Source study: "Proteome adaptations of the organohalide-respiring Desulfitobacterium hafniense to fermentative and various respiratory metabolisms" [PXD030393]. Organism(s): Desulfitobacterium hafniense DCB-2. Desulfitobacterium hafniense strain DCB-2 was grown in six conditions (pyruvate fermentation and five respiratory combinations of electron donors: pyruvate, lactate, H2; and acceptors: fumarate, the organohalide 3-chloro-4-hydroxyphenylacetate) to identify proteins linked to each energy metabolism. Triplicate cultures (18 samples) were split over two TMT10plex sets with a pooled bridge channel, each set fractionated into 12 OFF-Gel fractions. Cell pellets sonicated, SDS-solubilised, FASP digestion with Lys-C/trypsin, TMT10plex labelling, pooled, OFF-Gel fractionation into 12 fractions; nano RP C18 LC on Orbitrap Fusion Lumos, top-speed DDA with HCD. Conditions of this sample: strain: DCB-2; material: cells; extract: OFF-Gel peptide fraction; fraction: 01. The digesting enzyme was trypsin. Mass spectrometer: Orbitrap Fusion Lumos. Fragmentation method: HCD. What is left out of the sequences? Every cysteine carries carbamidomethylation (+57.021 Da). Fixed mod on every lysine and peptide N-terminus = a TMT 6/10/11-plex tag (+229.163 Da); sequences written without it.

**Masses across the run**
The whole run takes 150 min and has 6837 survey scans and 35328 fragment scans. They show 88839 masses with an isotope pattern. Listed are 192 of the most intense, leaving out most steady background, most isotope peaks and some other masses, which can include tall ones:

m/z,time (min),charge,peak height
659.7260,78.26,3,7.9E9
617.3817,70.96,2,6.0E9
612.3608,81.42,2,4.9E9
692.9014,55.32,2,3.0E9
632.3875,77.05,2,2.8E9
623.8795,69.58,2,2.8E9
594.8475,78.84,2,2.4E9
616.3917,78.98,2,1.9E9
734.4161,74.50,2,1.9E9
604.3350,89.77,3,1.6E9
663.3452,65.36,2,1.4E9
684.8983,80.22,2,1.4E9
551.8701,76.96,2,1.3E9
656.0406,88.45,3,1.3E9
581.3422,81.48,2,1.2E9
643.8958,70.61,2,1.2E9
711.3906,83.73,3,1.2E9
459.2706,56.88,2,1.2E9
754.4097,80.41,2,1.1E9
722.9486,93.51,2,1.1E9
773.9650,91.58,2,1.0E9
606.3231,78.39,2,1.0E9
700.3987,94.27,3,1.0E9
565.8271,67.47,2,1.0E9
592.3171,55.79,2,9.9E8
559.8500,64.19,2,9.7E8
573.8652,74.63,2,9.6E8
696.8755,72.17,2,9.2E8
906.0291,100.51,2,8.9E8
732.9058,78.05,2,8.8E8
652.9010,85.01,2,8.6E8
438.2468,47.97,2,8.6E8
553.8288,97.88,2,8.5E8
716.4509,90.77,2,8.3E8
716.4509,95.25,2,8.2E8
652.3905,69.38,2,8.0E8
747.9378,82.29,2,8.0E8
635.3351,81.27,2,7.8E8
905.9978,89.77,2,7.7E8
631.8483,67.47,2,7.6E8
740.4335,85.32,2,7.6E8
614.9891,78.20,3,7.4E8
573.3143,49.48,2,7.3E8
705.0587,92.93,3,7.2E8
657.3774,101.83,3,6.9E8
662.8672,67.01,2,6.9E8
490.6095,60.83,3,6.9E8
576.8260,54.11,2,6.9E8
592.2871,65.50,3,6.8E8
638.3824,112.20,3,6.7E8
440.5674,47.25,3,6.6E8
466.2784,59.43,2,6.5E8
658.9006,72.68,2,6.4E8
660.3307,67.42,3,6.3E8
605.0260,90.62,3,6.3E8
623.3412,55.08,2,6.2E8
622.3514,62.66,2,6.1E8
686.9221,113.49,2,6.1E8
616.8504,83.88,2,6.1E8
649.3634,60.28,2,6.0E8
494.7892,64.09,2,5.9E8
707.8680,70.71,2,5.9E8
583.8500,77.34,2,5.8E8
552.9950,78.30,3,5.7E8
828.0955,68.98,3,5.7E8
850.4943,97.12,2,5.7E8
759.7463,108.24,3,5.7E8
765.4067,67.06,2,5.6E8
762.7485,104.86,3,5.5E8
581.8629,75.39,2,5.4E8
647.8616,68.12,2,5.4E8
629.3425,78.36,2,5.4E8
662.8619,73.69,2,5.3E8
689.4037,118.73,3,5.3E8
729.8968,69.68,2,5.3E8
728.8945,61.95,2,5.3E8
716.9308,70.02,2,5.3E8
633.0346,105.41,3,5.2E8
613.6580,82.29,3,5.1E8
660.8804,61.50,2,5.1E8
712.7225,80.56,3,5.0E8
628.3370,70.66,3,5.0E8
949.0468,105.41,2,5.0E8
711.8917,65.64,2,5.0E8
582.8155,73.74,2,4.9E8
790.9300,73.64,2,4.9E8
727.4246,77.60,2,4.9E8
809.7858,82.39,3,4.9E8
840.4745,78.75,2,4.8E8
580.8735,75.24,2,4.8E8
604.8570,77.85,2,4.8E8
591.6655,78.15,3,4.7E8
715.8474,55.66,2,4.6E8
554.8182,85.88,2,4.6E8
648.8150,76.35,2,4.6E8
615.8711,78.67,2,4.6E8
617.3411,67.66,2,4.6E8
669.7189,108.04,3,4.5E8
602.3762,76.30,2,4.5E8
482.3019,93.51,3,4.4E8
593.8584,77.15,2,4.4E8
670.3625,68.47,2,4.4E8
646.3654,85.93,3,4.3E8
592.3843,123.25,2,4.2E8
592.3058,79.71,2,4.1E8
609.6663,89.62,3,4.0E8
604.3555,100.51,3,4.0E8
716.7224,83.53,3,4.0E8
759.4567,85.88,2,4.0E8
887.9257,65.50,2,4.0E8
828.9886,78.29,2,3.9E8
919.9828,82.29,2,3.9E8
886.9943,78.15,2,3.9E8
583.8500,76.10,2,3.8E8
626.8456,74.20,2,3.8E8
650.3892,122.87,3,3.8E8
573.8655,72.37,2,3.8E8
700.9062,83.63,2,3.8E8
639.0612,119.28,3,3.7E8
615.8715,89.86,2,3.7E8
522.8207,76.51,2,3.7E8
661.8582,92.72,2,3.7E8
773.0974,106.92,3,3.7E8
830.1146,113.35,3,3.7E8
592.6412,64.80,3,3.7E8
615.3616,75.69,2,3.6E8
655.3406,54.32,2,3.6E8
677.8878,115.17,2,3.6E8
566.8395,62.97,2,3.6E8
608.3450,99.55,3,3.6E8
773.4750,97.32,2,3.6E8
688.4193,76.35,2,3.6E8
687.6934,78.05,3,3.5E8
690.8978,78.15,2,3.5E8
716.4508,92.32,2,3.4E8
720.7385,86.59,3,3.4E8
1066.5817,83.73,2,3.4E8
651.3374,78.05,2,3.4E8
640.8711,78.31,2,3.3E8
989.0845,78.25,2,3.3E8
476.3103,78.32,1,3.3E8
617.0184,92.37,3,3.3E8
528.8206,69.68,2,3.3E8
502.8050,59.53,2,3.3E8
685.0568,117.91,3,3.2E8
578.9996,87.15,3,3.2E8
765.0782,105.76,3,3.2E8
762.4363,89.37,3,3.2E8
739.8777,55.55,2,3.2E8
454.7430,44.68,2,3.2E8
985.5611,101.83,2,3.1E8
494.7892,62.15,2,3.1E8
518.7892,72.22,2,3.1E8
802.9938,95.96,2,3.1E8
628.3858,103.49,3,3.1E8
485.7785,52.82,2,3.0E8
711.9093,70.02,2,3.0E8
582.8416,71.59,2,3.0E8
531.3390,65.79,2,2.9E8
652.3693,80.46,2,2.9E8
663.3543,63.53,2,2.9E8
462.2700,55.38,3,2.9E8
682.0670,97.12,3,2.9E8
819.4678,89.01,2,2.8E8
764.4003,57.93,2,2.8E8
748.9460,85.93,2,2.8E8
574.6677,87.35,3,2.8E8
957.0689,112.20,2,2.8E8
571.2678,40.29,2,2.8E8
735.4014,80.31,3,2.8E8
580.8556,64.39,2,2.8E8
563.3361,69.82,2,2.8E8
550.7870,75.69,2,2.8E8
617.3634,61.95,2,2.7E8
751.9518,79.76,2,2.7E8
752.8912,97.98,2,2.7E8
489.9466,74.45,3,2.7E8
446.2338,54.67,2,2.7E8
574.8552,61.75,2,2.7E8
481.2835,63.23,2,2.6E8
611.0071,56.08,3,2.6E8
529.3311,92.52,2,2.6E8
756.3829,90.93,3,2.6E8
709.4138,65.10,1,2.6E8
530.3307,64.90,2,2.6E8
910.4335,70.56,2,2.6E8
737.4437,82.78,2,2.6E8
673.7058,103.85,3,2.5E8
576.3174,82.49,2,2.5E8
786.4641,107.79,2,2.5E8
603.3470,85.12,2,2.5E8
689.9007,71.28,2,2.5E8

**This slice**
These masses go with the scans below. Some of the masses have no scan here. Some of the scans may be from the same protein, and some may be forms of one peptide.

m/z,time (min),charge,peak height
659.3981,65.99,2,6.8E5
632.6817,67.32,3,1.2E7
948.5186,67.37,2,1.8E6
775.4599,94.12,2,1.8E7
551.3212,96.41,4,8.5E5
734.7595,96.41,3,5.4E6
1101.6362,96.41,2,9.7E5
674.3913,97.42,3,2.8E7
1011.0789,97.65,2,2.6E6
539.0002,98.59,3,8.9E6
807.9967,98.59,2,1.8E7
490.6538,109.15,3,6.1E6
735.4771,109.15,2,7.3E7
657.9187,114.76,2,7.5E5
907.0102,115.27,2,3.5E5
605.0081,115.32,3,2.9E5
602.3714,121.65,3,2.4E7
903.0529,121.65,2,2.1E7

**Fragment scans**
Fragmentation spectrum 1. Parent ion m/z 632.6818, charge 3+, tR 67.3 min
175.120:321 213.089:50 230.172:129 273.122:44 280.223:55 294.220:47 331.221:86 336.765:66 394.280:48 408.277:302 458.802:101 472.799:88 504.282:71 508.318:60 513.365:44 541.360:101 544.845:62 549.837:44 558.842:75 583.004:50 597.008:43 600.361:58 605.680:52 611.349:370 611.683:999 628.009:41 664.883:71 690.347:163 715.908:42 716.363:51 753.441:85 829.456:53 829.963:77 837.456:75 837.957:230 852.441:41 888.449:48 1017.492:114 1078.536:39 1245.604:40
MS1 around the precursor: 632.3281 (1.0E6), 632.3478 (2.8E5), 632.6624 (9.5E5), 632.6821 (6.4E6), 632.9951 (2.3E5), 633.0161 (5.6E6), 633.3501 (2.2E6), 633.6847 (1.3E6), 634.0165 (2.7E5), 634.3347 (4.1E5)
Identified fragments:
175.120	y1 +R
504.282	y4 +TLD
294.220	b1++ +K
408.277	b3++ +ID
472.799	b4++ +E
508.318	b5++ +A
558.842	b6++ +T
273.122	y2-NH3
716.363	y6-CH4SO
888.449	y8-CH4SO
1017.492	y9-CH4SO
1245.604	y11-CH4SO
549.837	b6-H2O++
611.349	precursor-CH4SO+++
230.172	whole tag
Top candidate: KIDEATM(ox)ETLDR [high]
From: Sigma54 specific transcriptional regulator, Fis family (Dhaf_4608, B8FXK8)

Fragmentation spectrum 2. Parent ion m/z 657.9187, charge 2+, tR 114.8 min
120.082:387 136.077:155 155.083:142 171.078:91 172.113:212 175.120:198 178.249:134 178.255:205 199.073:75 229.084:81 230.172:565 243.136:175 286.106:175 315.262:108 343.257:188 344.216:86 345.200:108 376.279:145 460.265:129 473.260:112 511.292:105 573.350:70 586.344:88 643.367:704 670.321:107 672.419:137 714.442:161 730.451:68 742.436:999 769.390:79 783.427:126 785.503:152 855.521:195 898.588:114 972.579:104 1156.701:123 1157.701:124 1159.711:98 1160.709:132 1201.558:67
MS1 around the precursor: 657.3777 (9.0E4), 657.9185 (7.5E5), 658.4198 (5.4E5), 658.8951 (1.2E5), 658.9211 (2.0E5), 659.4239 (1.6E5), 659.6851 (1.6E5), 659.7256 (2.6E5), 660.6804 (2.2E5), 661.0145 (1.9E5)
Identified fragments:
175.120	y1 +R
730.451	y6
972.579	y8 +IE
343.257	b1 +L
672.419	b4 +IES
785.503	b5 +L
898.588	b6 +L
315.262	a1
230.172	whole tag
Top candidate: LIESLLLER [fairly high]
From: Sigma54 specific transcriptional regulator, Fis family (Dhaf_4608, B8FXK8)

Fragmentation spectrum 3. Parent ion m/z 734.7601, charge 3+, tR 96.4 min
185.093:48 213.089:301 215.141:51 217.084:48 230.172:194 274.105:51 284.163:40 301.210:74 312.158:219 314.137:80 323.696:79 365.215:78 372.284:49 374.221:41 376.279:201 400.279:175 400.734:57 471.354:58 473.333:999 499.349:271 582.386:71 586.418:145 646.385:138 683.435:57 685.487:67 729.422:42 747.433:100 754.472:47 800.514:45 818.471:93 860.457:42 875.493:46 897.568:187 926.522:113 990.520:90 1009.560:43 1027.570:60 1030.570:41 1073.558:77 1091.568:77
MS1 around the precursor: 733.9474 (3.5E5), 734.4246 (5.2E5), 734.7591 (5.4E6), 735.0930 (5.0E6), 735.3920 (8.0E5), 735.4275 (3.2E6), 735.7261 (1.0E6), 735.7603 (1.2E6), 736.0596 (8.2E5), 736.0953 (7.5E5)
Identified fragments:
376.279	y1 +K
473.333	y2 +P
586.418	y3 +L
685.487	y4 +V
800.514	y5 +D
897.568	y6 +P
301.210	b1 +A
400.279	b2 +V
499.349	b3 +V
646.385	b4 +M(ox)
747.433	b5 +T
818.471	b6 +A
875.493	b7 +G
990.520	b8 +D
1091.568	b9 +T
582.386	b4-CH4SO
683.435	b5-CH4SO
729.422	b5-H2O
754.472	b6-CH4SO
926.522	b8-CH4SO
1027.570	b9-CH4SO
1073.558	b9-H2O
372.284	a2
471.354	a3
185.093	internal-PD-CO
213.089	internal-PD
215.141	internal-TI
217.084	internal-DT
274.105	internal-GDT
312.158	internal-PDV
314.137	internal-TPD
230.172	whole tag
Top candidate: AVVM(ox)TAGDTITPDVLPK [high]
From: Sigma54 specific transcriptional regulator, Fis family (Dhaf_4608, B8FXK8)

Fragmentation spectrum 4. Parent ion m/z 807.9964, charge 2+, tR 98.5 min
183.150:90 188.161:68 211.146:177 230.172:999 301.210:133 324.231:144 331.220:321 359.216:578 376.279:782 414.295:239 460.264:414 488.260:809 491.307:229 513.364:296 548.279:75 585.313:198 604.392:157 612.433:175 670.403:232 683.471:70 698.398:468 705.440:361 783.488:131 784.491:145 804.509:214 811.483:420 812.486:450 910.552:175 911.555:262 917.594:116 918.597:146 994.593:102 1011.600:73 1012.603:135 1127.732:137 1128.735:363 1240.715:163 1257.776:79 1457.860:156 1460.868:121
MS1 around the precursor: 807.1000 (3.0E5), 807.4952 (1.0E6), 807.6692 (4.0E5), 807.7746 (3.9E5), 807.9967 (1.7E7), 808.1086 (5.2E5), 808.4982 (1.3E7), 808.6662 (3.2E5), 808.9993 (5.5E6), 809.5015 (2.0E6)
Identified fragments:
376.279	y1 +K
491.307	y2 +D
604.392	y3 +I
705.440	y4 +T
804.509	y5 +V
917.594	y6 +L
1127.732	y8 +PL
359.216	b1 +E
488.260	b2 +E
585.313	b3 +P
698.398	b4 +L
811.483	b5 +L
910.552	b6 +V
1011.600	b7 +T
331.220	a1
460.264	a2
670.403	a4
783.488	a5
183.150	internal-PL-CO
211.146	internal-PL
324.231	internal-PLL
230.172	whole tag
Top candidate: EEPLLVTIDK [high]
From: ATP-dependent Clp protease ATP-binding subunit ClpX (clpX, B8FVI0)

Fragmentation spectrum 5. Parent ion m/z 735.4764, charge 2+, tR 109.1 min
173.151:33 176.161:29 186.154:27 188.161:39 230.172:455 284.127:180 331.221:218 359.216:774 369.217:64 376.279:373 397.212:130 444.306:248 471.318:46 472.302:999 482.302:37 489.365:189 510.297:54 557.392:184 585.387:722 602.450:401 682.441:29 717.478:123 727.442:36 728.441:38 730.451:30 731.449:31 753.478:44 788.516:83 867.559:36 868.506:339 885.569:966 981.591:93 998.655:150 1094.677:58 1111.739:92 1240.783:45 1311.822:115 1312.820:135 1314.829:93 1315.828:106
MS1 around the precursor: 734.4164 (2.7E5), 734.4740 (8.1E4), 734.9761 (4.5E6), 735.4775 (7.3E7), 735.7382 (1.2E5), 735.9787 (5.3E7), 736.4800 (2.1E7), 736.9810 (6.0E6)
Identified fragments:
376.279	y1 +K
489.365	y2 +L
602.450	y3 +L
717.478	y4 +D
788.516	y5 +A
885.569	y6 +P
998.655	y7 +L
1111.739	y8 +L
359.216	b1 +E
472.302	b2 +L
585.387	b3 +L
682.441	b4 +P
753.478	b5 +A
868.506	b6 +D
981.591	b7 +L
1094.677	b8 +L
867.559	y6-H2O
331.221	a1
444.306	a2
557.392	a3
284.127	internal-PAD
397.212	internal-LPAD
510.297	internal-PADLL
230.172	whole tag
Top candidate: ELLPADLLK [high]
From: ATP-dependent Clp protease ATP-binding subunit ClpX (clpX, B8FVI0)

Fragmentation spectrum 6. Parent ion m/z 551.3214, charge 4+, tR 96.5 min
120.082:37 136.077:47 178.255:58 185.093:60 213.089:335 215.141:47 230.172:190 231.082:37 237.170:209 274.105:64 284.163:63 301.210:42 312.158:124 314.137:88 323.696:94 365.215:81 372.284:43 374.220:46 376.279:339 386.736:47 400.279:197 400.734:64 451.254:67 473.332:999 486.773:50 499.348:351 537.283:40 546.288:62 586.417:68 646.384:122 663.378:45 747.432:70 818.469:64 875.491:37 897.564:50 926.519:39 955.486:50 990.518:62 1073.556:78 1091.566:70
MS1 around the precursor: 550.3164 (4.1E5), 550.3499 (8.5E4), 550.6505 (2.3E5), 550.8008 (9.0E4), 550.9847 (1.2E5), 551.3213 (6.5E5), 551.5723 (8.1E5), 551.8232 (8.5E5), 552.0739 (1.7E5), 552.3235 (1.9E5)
Same neutral mass as scan 3, at another charge and at about the same time. The peaks in common include that scan's b6, b7, b8, b9, y1, y2, y3 and y6.
Identified fragments:
376.279	y1 +K
473.332	y2 +P
237.170	y2++
586.417	y3 +L
897.564	y6 +PDV
301.210	b1 +A
400.279	b2 +V
499.348	b3 +V
646.384	b4 +M(ox)
747.432	b5 +T
818.469	b6 +A
875.491	b7 +G
990.518	b8 +D
1091.566	b9 +T
926.519	b8-CH4SO
1073.556	b9-H2O
372.284	a2
185.093	internal-PD-CO
213.089	internal-PD
215.141	internal-TI
274.105	internal-GDT
312.158	internal-PDV
314.137	internal-TPD
230.172	whole tag
Top candidate: AVVM(ox)TAGDTITPDVLPK [high]
From: Sigma54 specific transcriptional regulator, Fis family (Dhaf_4608, B8FXK8)

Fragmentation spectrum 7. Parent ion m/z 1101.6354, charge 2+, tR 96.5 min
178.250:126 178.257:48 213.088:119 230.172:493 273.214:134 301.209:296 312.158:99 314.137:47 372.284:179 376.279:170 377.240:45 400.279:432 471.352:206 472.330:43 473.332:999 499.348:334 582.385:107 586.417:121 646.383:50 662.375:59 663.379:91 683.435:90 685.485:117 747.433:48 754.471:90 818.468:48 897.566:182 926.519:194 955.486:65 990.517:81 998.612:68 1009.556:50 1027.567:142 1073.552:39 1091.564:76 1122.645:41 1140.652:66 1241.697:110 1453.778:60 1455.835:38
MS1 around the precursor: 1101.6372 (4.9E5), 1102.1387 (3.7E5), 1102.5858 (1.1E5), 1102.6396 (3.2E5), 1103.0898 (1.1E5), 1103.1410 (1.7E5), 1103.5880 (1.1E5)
Same neutral mass as scan 6, at another charge and at about the same time. Recurring here: scan 6's b5, b6, b8, b9, y1, y2, y3 and y6.
Identified fragments:
376.279	y1 +K
473.332	y2 +P
586.417	y3 +L
685.485	y4 +V
897.566	y6 +PD
998.612	y7 +T
1455.835	y12
301.209	b1 +A
400.279	b2 +V
499.348	b3 +V
646.383	b4 +M(ox)
747.433	b5 +T
818.468	b6 +A
990.517	b8 +GD
1091.564	b9 +T
582.385	b4-CH4SO
683.435	b5-CH4SO
754.471	b6-CH4SO
926.519	b8-CH4SO
1027.567	b9-CH4SO
1073.552	b9-H2O
1140.652	b10-CH4SO
1241.697	b11-CH4SO
1453.778	b13-CH4SO
273.214	a1
372.284	a2
471.352	a3
213.088	internal-PD
312.158	internal-PDV
314.137	internal-TPD
230.172	whole tag
Top candidate: AVVM(ox)TAGDTITPDVLPK [high]
From: Sigma54 specific transcriptional regulator, Fis family (Dhaf_4608, B8FXK8)

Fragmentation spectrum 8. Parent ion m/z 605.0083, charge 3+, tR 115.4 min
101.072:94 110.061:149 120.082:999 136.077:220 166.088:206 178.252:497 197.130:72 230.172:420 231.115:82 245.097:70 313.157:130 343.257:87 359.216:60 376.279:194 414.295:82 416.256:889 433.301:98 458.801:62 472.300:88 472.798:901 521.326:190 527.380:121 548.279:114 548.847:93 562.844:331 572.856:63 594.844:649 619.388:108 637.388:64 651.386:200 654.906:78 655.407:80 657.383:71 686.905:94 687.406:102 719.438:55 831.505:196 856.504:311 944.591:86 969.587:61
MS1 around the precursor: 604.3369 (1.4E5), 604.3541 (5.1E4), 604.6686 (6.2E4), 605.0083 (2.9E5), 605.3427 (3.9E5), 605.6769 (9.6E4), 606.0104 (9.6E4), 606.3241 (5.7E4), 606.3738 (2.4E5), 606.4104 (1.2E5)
Identified fragments:
166.088	y1 +F
313.157	y2 +F
831.505	b3 +KED
416.256	b3++
944.591	b4 +I
472.798	b4++
521.326	b5++ +P
594.844	b6++ +M(ox)
651.386	b7++ +L
686.905	b8++ +A
245.097	internal-PM(ox)
101.072	imm(Q)
120.082	imm(F)
230.172	whole tag
687.406	b8++ 13C
Top candidate: KEDIPM(ox)LAQFF [high]
From: Sigma54 specific transcriptional regulator, Fis family (Dhaf_4608, B8FXK8)

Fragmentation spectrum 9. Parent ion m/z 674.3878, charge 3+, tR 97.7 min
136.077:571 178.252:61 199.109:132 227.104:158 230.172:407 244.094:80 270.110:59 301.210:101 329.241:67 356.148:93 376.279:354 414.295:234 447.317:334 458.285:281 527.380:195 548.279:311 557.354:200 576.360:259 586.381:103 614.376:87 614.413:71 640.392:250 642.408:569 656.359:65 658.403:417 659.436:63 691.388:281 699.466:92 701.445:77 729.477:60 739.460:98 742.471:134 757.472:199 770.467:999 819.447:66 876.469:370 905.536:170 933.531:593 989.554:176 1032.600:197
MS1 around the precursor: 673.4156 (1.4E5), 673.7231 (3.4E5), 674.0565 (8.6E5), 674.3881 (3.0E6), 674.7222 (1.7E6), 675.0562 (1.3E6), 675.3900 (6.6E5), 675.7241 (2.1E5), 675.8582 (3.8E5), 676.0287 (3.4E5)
Identified fragments:
376.279	y1 +K
447.317	y2 +A
576.360	y3 +E
691.388	y4 +D
819.447	y5 +Q
876.469	y6 +G
989.554	y7 +I
301.210	b1 +A
414.295	b2 +I
527.380	b3 +L
642.408	b4 +D
770.467	b5 +Q
933.531	b6 +Y
1032.600	b7 +V
614.413	a4
742.471	a5
905.536	a6
244.094	internal-DQ
136.077	imm(Y)
230.172	whole tag
Top candidate: AILDQYVIGQDEAK [high]
From: ATP-dependent Clp protease ATP-binding subunit ClpX (clpX, B8FVI0)

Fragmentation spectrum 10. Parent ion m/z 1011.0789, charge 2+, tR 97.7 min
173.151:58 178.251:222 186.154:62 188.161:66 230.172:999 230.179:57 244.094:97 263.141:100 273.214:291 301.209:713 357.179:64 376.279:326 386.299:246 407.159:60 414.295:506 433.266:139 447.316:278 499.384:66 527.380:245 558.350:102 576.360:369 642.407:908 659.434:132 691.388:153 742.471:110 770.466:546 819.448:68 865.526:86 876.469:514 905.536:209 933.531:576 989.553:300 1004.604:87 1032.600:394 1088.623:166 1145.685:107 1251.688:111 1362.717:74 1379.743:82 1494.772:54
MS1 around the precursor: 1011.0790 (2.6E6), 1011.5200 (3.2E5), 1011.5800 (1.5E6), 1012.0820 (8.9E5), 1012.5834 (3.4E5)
Same neutral mass as scan 9, at another charge and at about the same time. Recurring here: that scan's b7, y1, y2, y3, y4, y5, y6 and y7.
Identified fragments:
376.279	y1 +K
447.316	y2 +A
576.360	y3 +E
691.388	y4 +D
819.448	y5 +Q
876.469	y6 +G
989.553	y7 +I
1088.623	y8 +V
1251.688	y9 +Y
1379.743	y10 +Q
1494.772	y11 +D
301.209	b1 +A
414.295	b2 +I
527.380	b3 +L
642.407	b4 +D
770.466	b5 +Q
933.531	b6 +Y
1032.600	b7 +V
1145.685	b8 +I
558.350	y3-H2O
1362.717	y10-NH3
273.214	a1
386.299	a2
499.384	a3
742.471	a5
905.536	a6
1004.604	a7
244.094	internal-DQ
263.141	internal-YV
357.179	internal-LDQ
407.159	internal-DQY
230.172	whole tag
Top candidate: AILDQYVIGQDEAK [high]
From: ATP-dependent Clp protease ATP-binding subunit ClpX (clpX, B8FVI0)

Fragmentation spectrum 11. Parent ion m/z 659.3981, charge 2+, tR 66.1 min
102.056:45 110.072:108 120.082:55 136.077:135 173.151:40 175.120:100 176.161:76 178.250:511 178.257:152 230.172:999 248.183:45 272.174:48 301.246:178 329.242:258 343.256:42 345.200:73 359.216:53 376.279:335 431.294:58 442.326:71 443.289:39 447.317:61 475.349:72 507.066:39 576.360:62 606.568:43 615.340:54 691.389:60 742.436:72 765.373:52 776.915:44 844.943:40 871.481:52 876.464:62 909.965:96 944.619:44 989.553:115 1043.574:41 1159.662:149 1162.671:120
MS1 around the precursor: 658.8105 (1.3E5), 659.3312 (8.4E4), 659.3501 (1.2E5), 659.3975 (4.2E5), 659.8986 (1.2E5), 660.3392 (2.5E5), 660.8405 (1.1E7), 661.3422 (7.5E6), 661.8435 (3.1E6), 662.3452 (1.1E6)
Against scan 9, this peptide measures about 703.36 Da lighter. Shared peaks include scan 9's y1, y2, y3, y4, y6 and y7. Moved by the same mass: that scan's b7 to 329.242 (b1 here).
Identified fragments:
376.279	y1 +K
447.317	y2 +A
576.360	y3 +E
691.389	y4 +D
876.464	y6 +GQ
989.553	y7 +I
329.242	b1 +V
442.326	b2 +I
742.436	b5 +GQD
871.481	b6 +E
301.246	a1
102.056	imm(E)
230.172	whole tag
Top candidate: VIGQDEAK [high]
From: ATP-dependent Clp protease ATP-binding subunit ClpX (clpX, B8FVI0)

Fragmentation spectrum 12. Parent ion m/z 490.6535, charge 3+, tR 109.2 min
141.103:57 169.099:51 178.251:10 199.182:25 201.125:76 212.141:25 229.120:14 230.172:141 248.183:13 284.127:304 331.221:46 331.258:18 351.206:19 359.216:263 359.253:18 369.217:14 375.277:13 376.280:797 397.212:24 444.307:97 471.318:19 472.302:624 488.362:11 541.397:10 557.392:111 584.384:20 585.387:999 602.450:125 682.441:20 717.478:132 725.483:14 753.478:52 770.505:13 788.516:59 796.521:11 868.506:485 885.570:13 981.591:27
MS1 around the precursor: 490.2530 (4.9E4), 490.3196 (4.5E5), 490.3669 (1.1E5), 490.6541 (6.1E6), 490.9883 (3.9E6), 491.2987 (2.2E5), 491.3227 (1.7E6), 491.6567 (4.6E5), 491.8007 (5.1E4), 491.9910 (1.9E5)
Same neutral mass as scan 5, in a different charge state and at about the same time. Shared peaks include scan 5's b5, b6, b7, y1, y3, y4, y5 and y6.
Identified fragments:
376.280	y1 +K
602.450	y3 +LL
717.478	y4 +D
788.516	y5 +A
885.570	y6 +P
359.216	b1 +E
472.302	b2 +L
585.387	b3 +L
682.441	b4 +P
753.478	b5 +A
868.506	b6 +D
981.591	b7 +L
359.253	y1-NH3
770.505	y5-H2O
331.221	a1
444.307	a2
557.392	a3
725.483	a5
141.103	internal-PA-CO
169.099	internal-PA
201.125	internal-DL-CO
229.120	internal-DL
284.127	internal-PAD
397.212	internal-LPAD
230.172	whole tag
Top candidate: ELLPADLLK [high]
From: ATP-dependent Clp protease ATP-binding subunit ClpX (clpX, B8FVI0)

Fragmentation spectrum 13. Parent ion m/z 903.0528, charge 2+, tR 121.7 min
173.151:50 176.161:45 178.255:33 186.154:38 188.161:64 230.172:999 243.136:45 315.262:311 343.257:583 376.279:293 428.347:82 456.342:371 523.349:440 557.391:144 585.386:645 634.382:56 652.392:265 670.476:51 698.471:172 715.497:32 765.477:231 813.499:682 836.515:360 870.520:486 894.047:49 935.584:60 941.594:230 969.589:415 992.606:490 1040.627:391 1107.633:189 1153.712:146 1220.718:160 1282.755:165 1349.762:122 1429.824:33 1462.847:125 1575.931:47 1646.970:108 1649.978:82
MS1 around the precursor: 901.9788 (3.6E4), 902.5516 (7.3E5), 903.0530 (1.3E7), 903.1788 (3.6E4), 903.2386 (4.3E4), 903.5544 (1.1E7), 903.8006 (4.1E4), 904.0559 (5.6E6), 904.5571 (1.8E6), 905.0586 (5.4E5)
Identified fragments:
376.279	y1 +K
523.349	y2 +F
652.392	y3 +E
765.477	y4 +L
836.515	y5 +A
935.584	y6 +V
992.606	y7 +G
1107.633	y8 +D
1220.718	y9 +L
1349.762	y10 +E
1462.847	y11 +L
343.257	b1 +L
456.342	b2 +L
585.386	b3 +E
698.471	b4 +L
813.499	b5 +D
870.520	b6 +G
969.589	b7 +V
1040.627	b8 +A
1153.712	b9 +L
1282.755	b10 +E
1429.824	b11 +F
634.382	y3-H2O
315.262	a1
428.347	a2
557.391	a3
670.476	a4
941.594	a7
894.047	precursor-H2O++
243.136	internal-LE
230.172	whole tag
Top candidate: LLELDGVALEFK [high]
From: ATP-dependent Clp protease ATP-binding subunit ClpX (clpX, B8FVI0)

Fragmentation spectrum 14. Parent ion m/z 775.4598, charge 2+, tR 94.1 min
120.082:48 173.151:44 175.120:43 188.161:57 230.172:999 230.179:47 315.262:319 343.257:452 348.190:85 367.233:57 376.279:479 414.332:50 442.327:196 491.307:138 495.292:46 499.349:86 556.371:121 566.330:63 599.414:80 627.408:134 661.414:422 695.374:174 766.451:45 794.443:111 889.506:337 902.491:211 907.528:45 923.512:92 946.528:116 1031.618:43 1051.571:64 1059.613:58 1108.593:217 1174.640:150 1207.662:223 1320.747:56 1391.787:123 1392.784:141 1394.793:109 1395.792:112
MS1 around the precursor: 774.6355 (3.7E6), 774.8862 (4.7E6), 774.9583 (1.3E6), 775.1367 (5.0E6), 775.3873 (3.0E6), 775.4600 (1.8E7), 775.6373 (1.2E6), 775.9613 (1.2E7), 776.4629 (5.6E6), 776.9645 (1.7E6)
Identified fragments:
376.279	y1 +K
491.307	y2 +D
661.414	y4 +GI
923.512	y6 +FD
1051.571	y8 +GA
1108.593	y9 +G
1207.662	y10 +V
343.257	b1 +I
442.327	b2 +V
499.349	b3 +G
556.371	b4 +G
627.408	b5 +A
889.506	b7 +FD
946.528	b8 +G
1059.613	b9 +I
1174.640	b10 +D
315.262	a1
414.332	a2
599.414	a5
1031.618	a9
766.451	precursor-H2O++
120.082	imm(F)
230.172	whole tag
Top candidate: IVGGAFDGIDK [high]
From: ATP-dependent Clp protease ATP-binding subunit ClpX (clpX, B8FVI0)

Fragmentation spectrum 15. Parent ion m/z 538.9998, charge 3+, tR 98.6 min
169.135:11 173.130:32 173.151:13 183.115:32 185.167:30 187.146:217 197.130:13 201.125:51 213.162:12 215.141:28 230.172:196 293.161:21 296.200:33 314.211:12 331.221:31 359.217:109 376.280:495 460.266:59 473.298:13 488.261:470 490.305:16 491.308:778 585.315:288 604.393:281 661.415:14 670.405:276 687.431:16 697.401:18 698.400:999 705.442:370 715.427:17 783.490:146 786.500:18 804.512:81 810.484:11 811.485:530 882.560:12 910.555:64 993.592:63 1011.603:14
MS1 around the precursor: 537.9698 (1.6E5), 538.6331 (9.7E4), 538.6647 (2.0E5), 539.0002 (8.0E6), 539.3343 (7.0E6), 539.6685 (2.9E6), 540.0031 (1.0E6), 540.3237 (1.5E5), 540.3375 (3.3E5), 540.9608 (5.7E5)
Same neutral mass as scan 4, in a different charge state and at about the same time. Shared peaks include that scan's b5, b6, b7, y1, y2, y3, y4 and y5.
Identified fragments:
376.280	y1 +K
491.308	y2 +D
604.393	y3 +I
705.442	y4 +T
804.512	y5 +V
359.217	b1 +E
488.261	b2 +E
585.315	b3 +P
698.400	b4 +L
811.485	b5 +L
910.555	b6 +V
1011.603	b7 +T
473.298	y2-H2O
687.431	y4-H2O
786.500	y5-H2O
993.592	b7-H2O
331.221	a1
460.266	a2
670.405	a4
783.490	a5
882.560	a6
173.130	internal-VT-CO
183.115	internal-VT-H2O
185.167	internal-LV-CO
187.146	internal-TI-CO
197.130	internal-TI-H2O
201.125	internal-VT
213.162	internal-LV
215.141	internal-TI
296.200	internal-LVT-H2O
314.211	internal-LVT
230.172	whole tag
Top candidate: EEPLLVTIDK [high]
From: ATP-dependent Clp protease ATP-binding subunit ClpX (clpX, B8FVI0)

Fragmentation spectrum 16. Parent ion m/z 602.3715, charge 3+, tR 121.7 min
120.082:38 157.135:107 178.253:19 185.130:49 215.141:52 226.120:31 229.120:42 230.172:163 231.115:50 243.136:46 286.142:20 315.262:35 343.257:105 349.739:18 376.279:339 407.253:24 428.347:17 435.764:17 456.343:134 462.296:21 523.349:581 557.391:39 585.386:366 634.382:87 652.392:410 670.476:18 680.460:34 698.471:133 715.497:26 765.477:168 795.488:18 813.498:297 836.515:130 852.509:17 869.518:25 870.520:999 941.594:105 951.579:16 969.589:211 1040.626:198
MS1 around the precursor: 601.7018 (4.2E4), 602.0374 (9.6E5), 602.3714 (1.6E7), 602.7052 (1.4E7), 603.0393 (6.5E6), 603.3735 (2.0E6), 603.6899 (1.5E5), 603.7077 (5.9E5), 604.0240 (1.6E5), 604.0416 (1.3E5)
Same neutral mass as scan 13, at another charge and at about the same time. Shared peaks include that scan's b6, b7, b8, y1, y2, y3, y4 and y5.
Identified fragments:
376.279	y1 +K
523.349	y2 +F
652.392	y3 +E
765.477	y4 +L
836.515	y5 +A
343.257	b1 +L
456.343	b2 +L
585.386	b3 +E
698.471	b4 +L
813.498	b5 +D
870.520	b6 +G
969.589	b7 +V
1040.626	b8 +A
634.382	y3-H2O
680.460	b4-H2O
795.488	b5-H2O
852.509	b6-H2O
951.579	b7-H2O
315.262	a1
428.347	a2
557.391	a3
670.476	a4
941.594	a7
157.135	internal-AL-CO
185.130	internal-AL
215.141	internal-LE-CO
229.120	internal-LD
243.136	internal-LE
286.142	internal-LDG
120.082	imm(F)
230.172	whole tag
Top candidate: LLELDGVALEFK [high]
From: ATP-dependent Clp protease ATP-binding subunit ClpX (clpX, B8FVI0)

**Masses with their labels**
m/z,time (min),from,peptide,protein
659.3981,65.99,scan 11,VIGQDEAK,clpX
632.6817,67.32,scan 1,KIDEATM(ox)ETLDR,"Sigma54 specific transcriptional regulator, Fis family (B8FXK8)"
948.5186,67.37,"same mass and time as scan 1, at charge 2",KIDEATM(ox)ETLDR,"Sigma54 specific transcriptional regulator, Fis family (B8FXK8)"
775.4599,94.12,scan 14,IVGGAFDGIDK,clpX
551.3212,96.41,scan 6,AVVM(ox)TAGDTITPDVLPK,"Sigma54 specific transcriptional regulator, Fis family (B8FXK8)"
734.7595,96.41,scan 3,AVVM(ox)TAGDTITPDVLPK,"Sigma54 specific transcriptional regulator, Fis family (B8FXK8)"
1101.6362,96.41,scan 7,AVVM(ox)TAGDTITPDVLPK,"Sigma54 specific transcriptional regulator, Fis family (B8FXK8)"
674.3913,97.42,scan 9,AILDQYVIGQDEAK,clpX
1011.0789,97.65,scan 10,AILDQYVIGQDEAK,clpX
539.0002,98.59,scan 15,EEPLLVTIDK,clpX
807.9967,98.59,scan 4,EEPLLVTIDK,clpX
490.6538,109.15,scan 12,ELLPADLLK,clpX
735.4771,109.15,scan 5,ELLPADLLK,clpX
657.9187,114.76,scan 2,LIESLLLER,"Sigma54 specific transcriptional regulator, Fis family (B8FXK8)"
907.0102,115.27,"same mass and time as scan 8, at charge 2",KEDIPM(ox)LAQFF,"Sigma54 specific transcriptional regulator, Fis family (B8FXK8)"
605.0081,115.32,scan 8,KEDIPM(ox)LAQFF,"Sigma54 specific transcriptional regulator, Fis family (B8FXK8)"
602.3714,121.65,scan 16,LLELDGVALEFK,clpX
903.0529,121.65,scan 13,LLELDGVALEFK,clpX

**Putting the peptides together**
- Scans 1, 2, 3, 6, 7 and 8: 4 peptides of Sigma54 specific transcriptional regulator, Fis family (Dhaf_4608, B8FXK8). These scans cover residues 189-197, 522-532, 546-557 and 574-590 of its 666 residues.
- Scans 4, 5, 9, 10, 11, 12, 13, 14, 15 and 16: 6 peptides of ATP-dependent Clp protease ATP-binding subunit ClpX (clpX, B8FVI0). These scans cover residues 69-82, 243-253, 284-292, 335-346 and 402-411 of its 421 residues.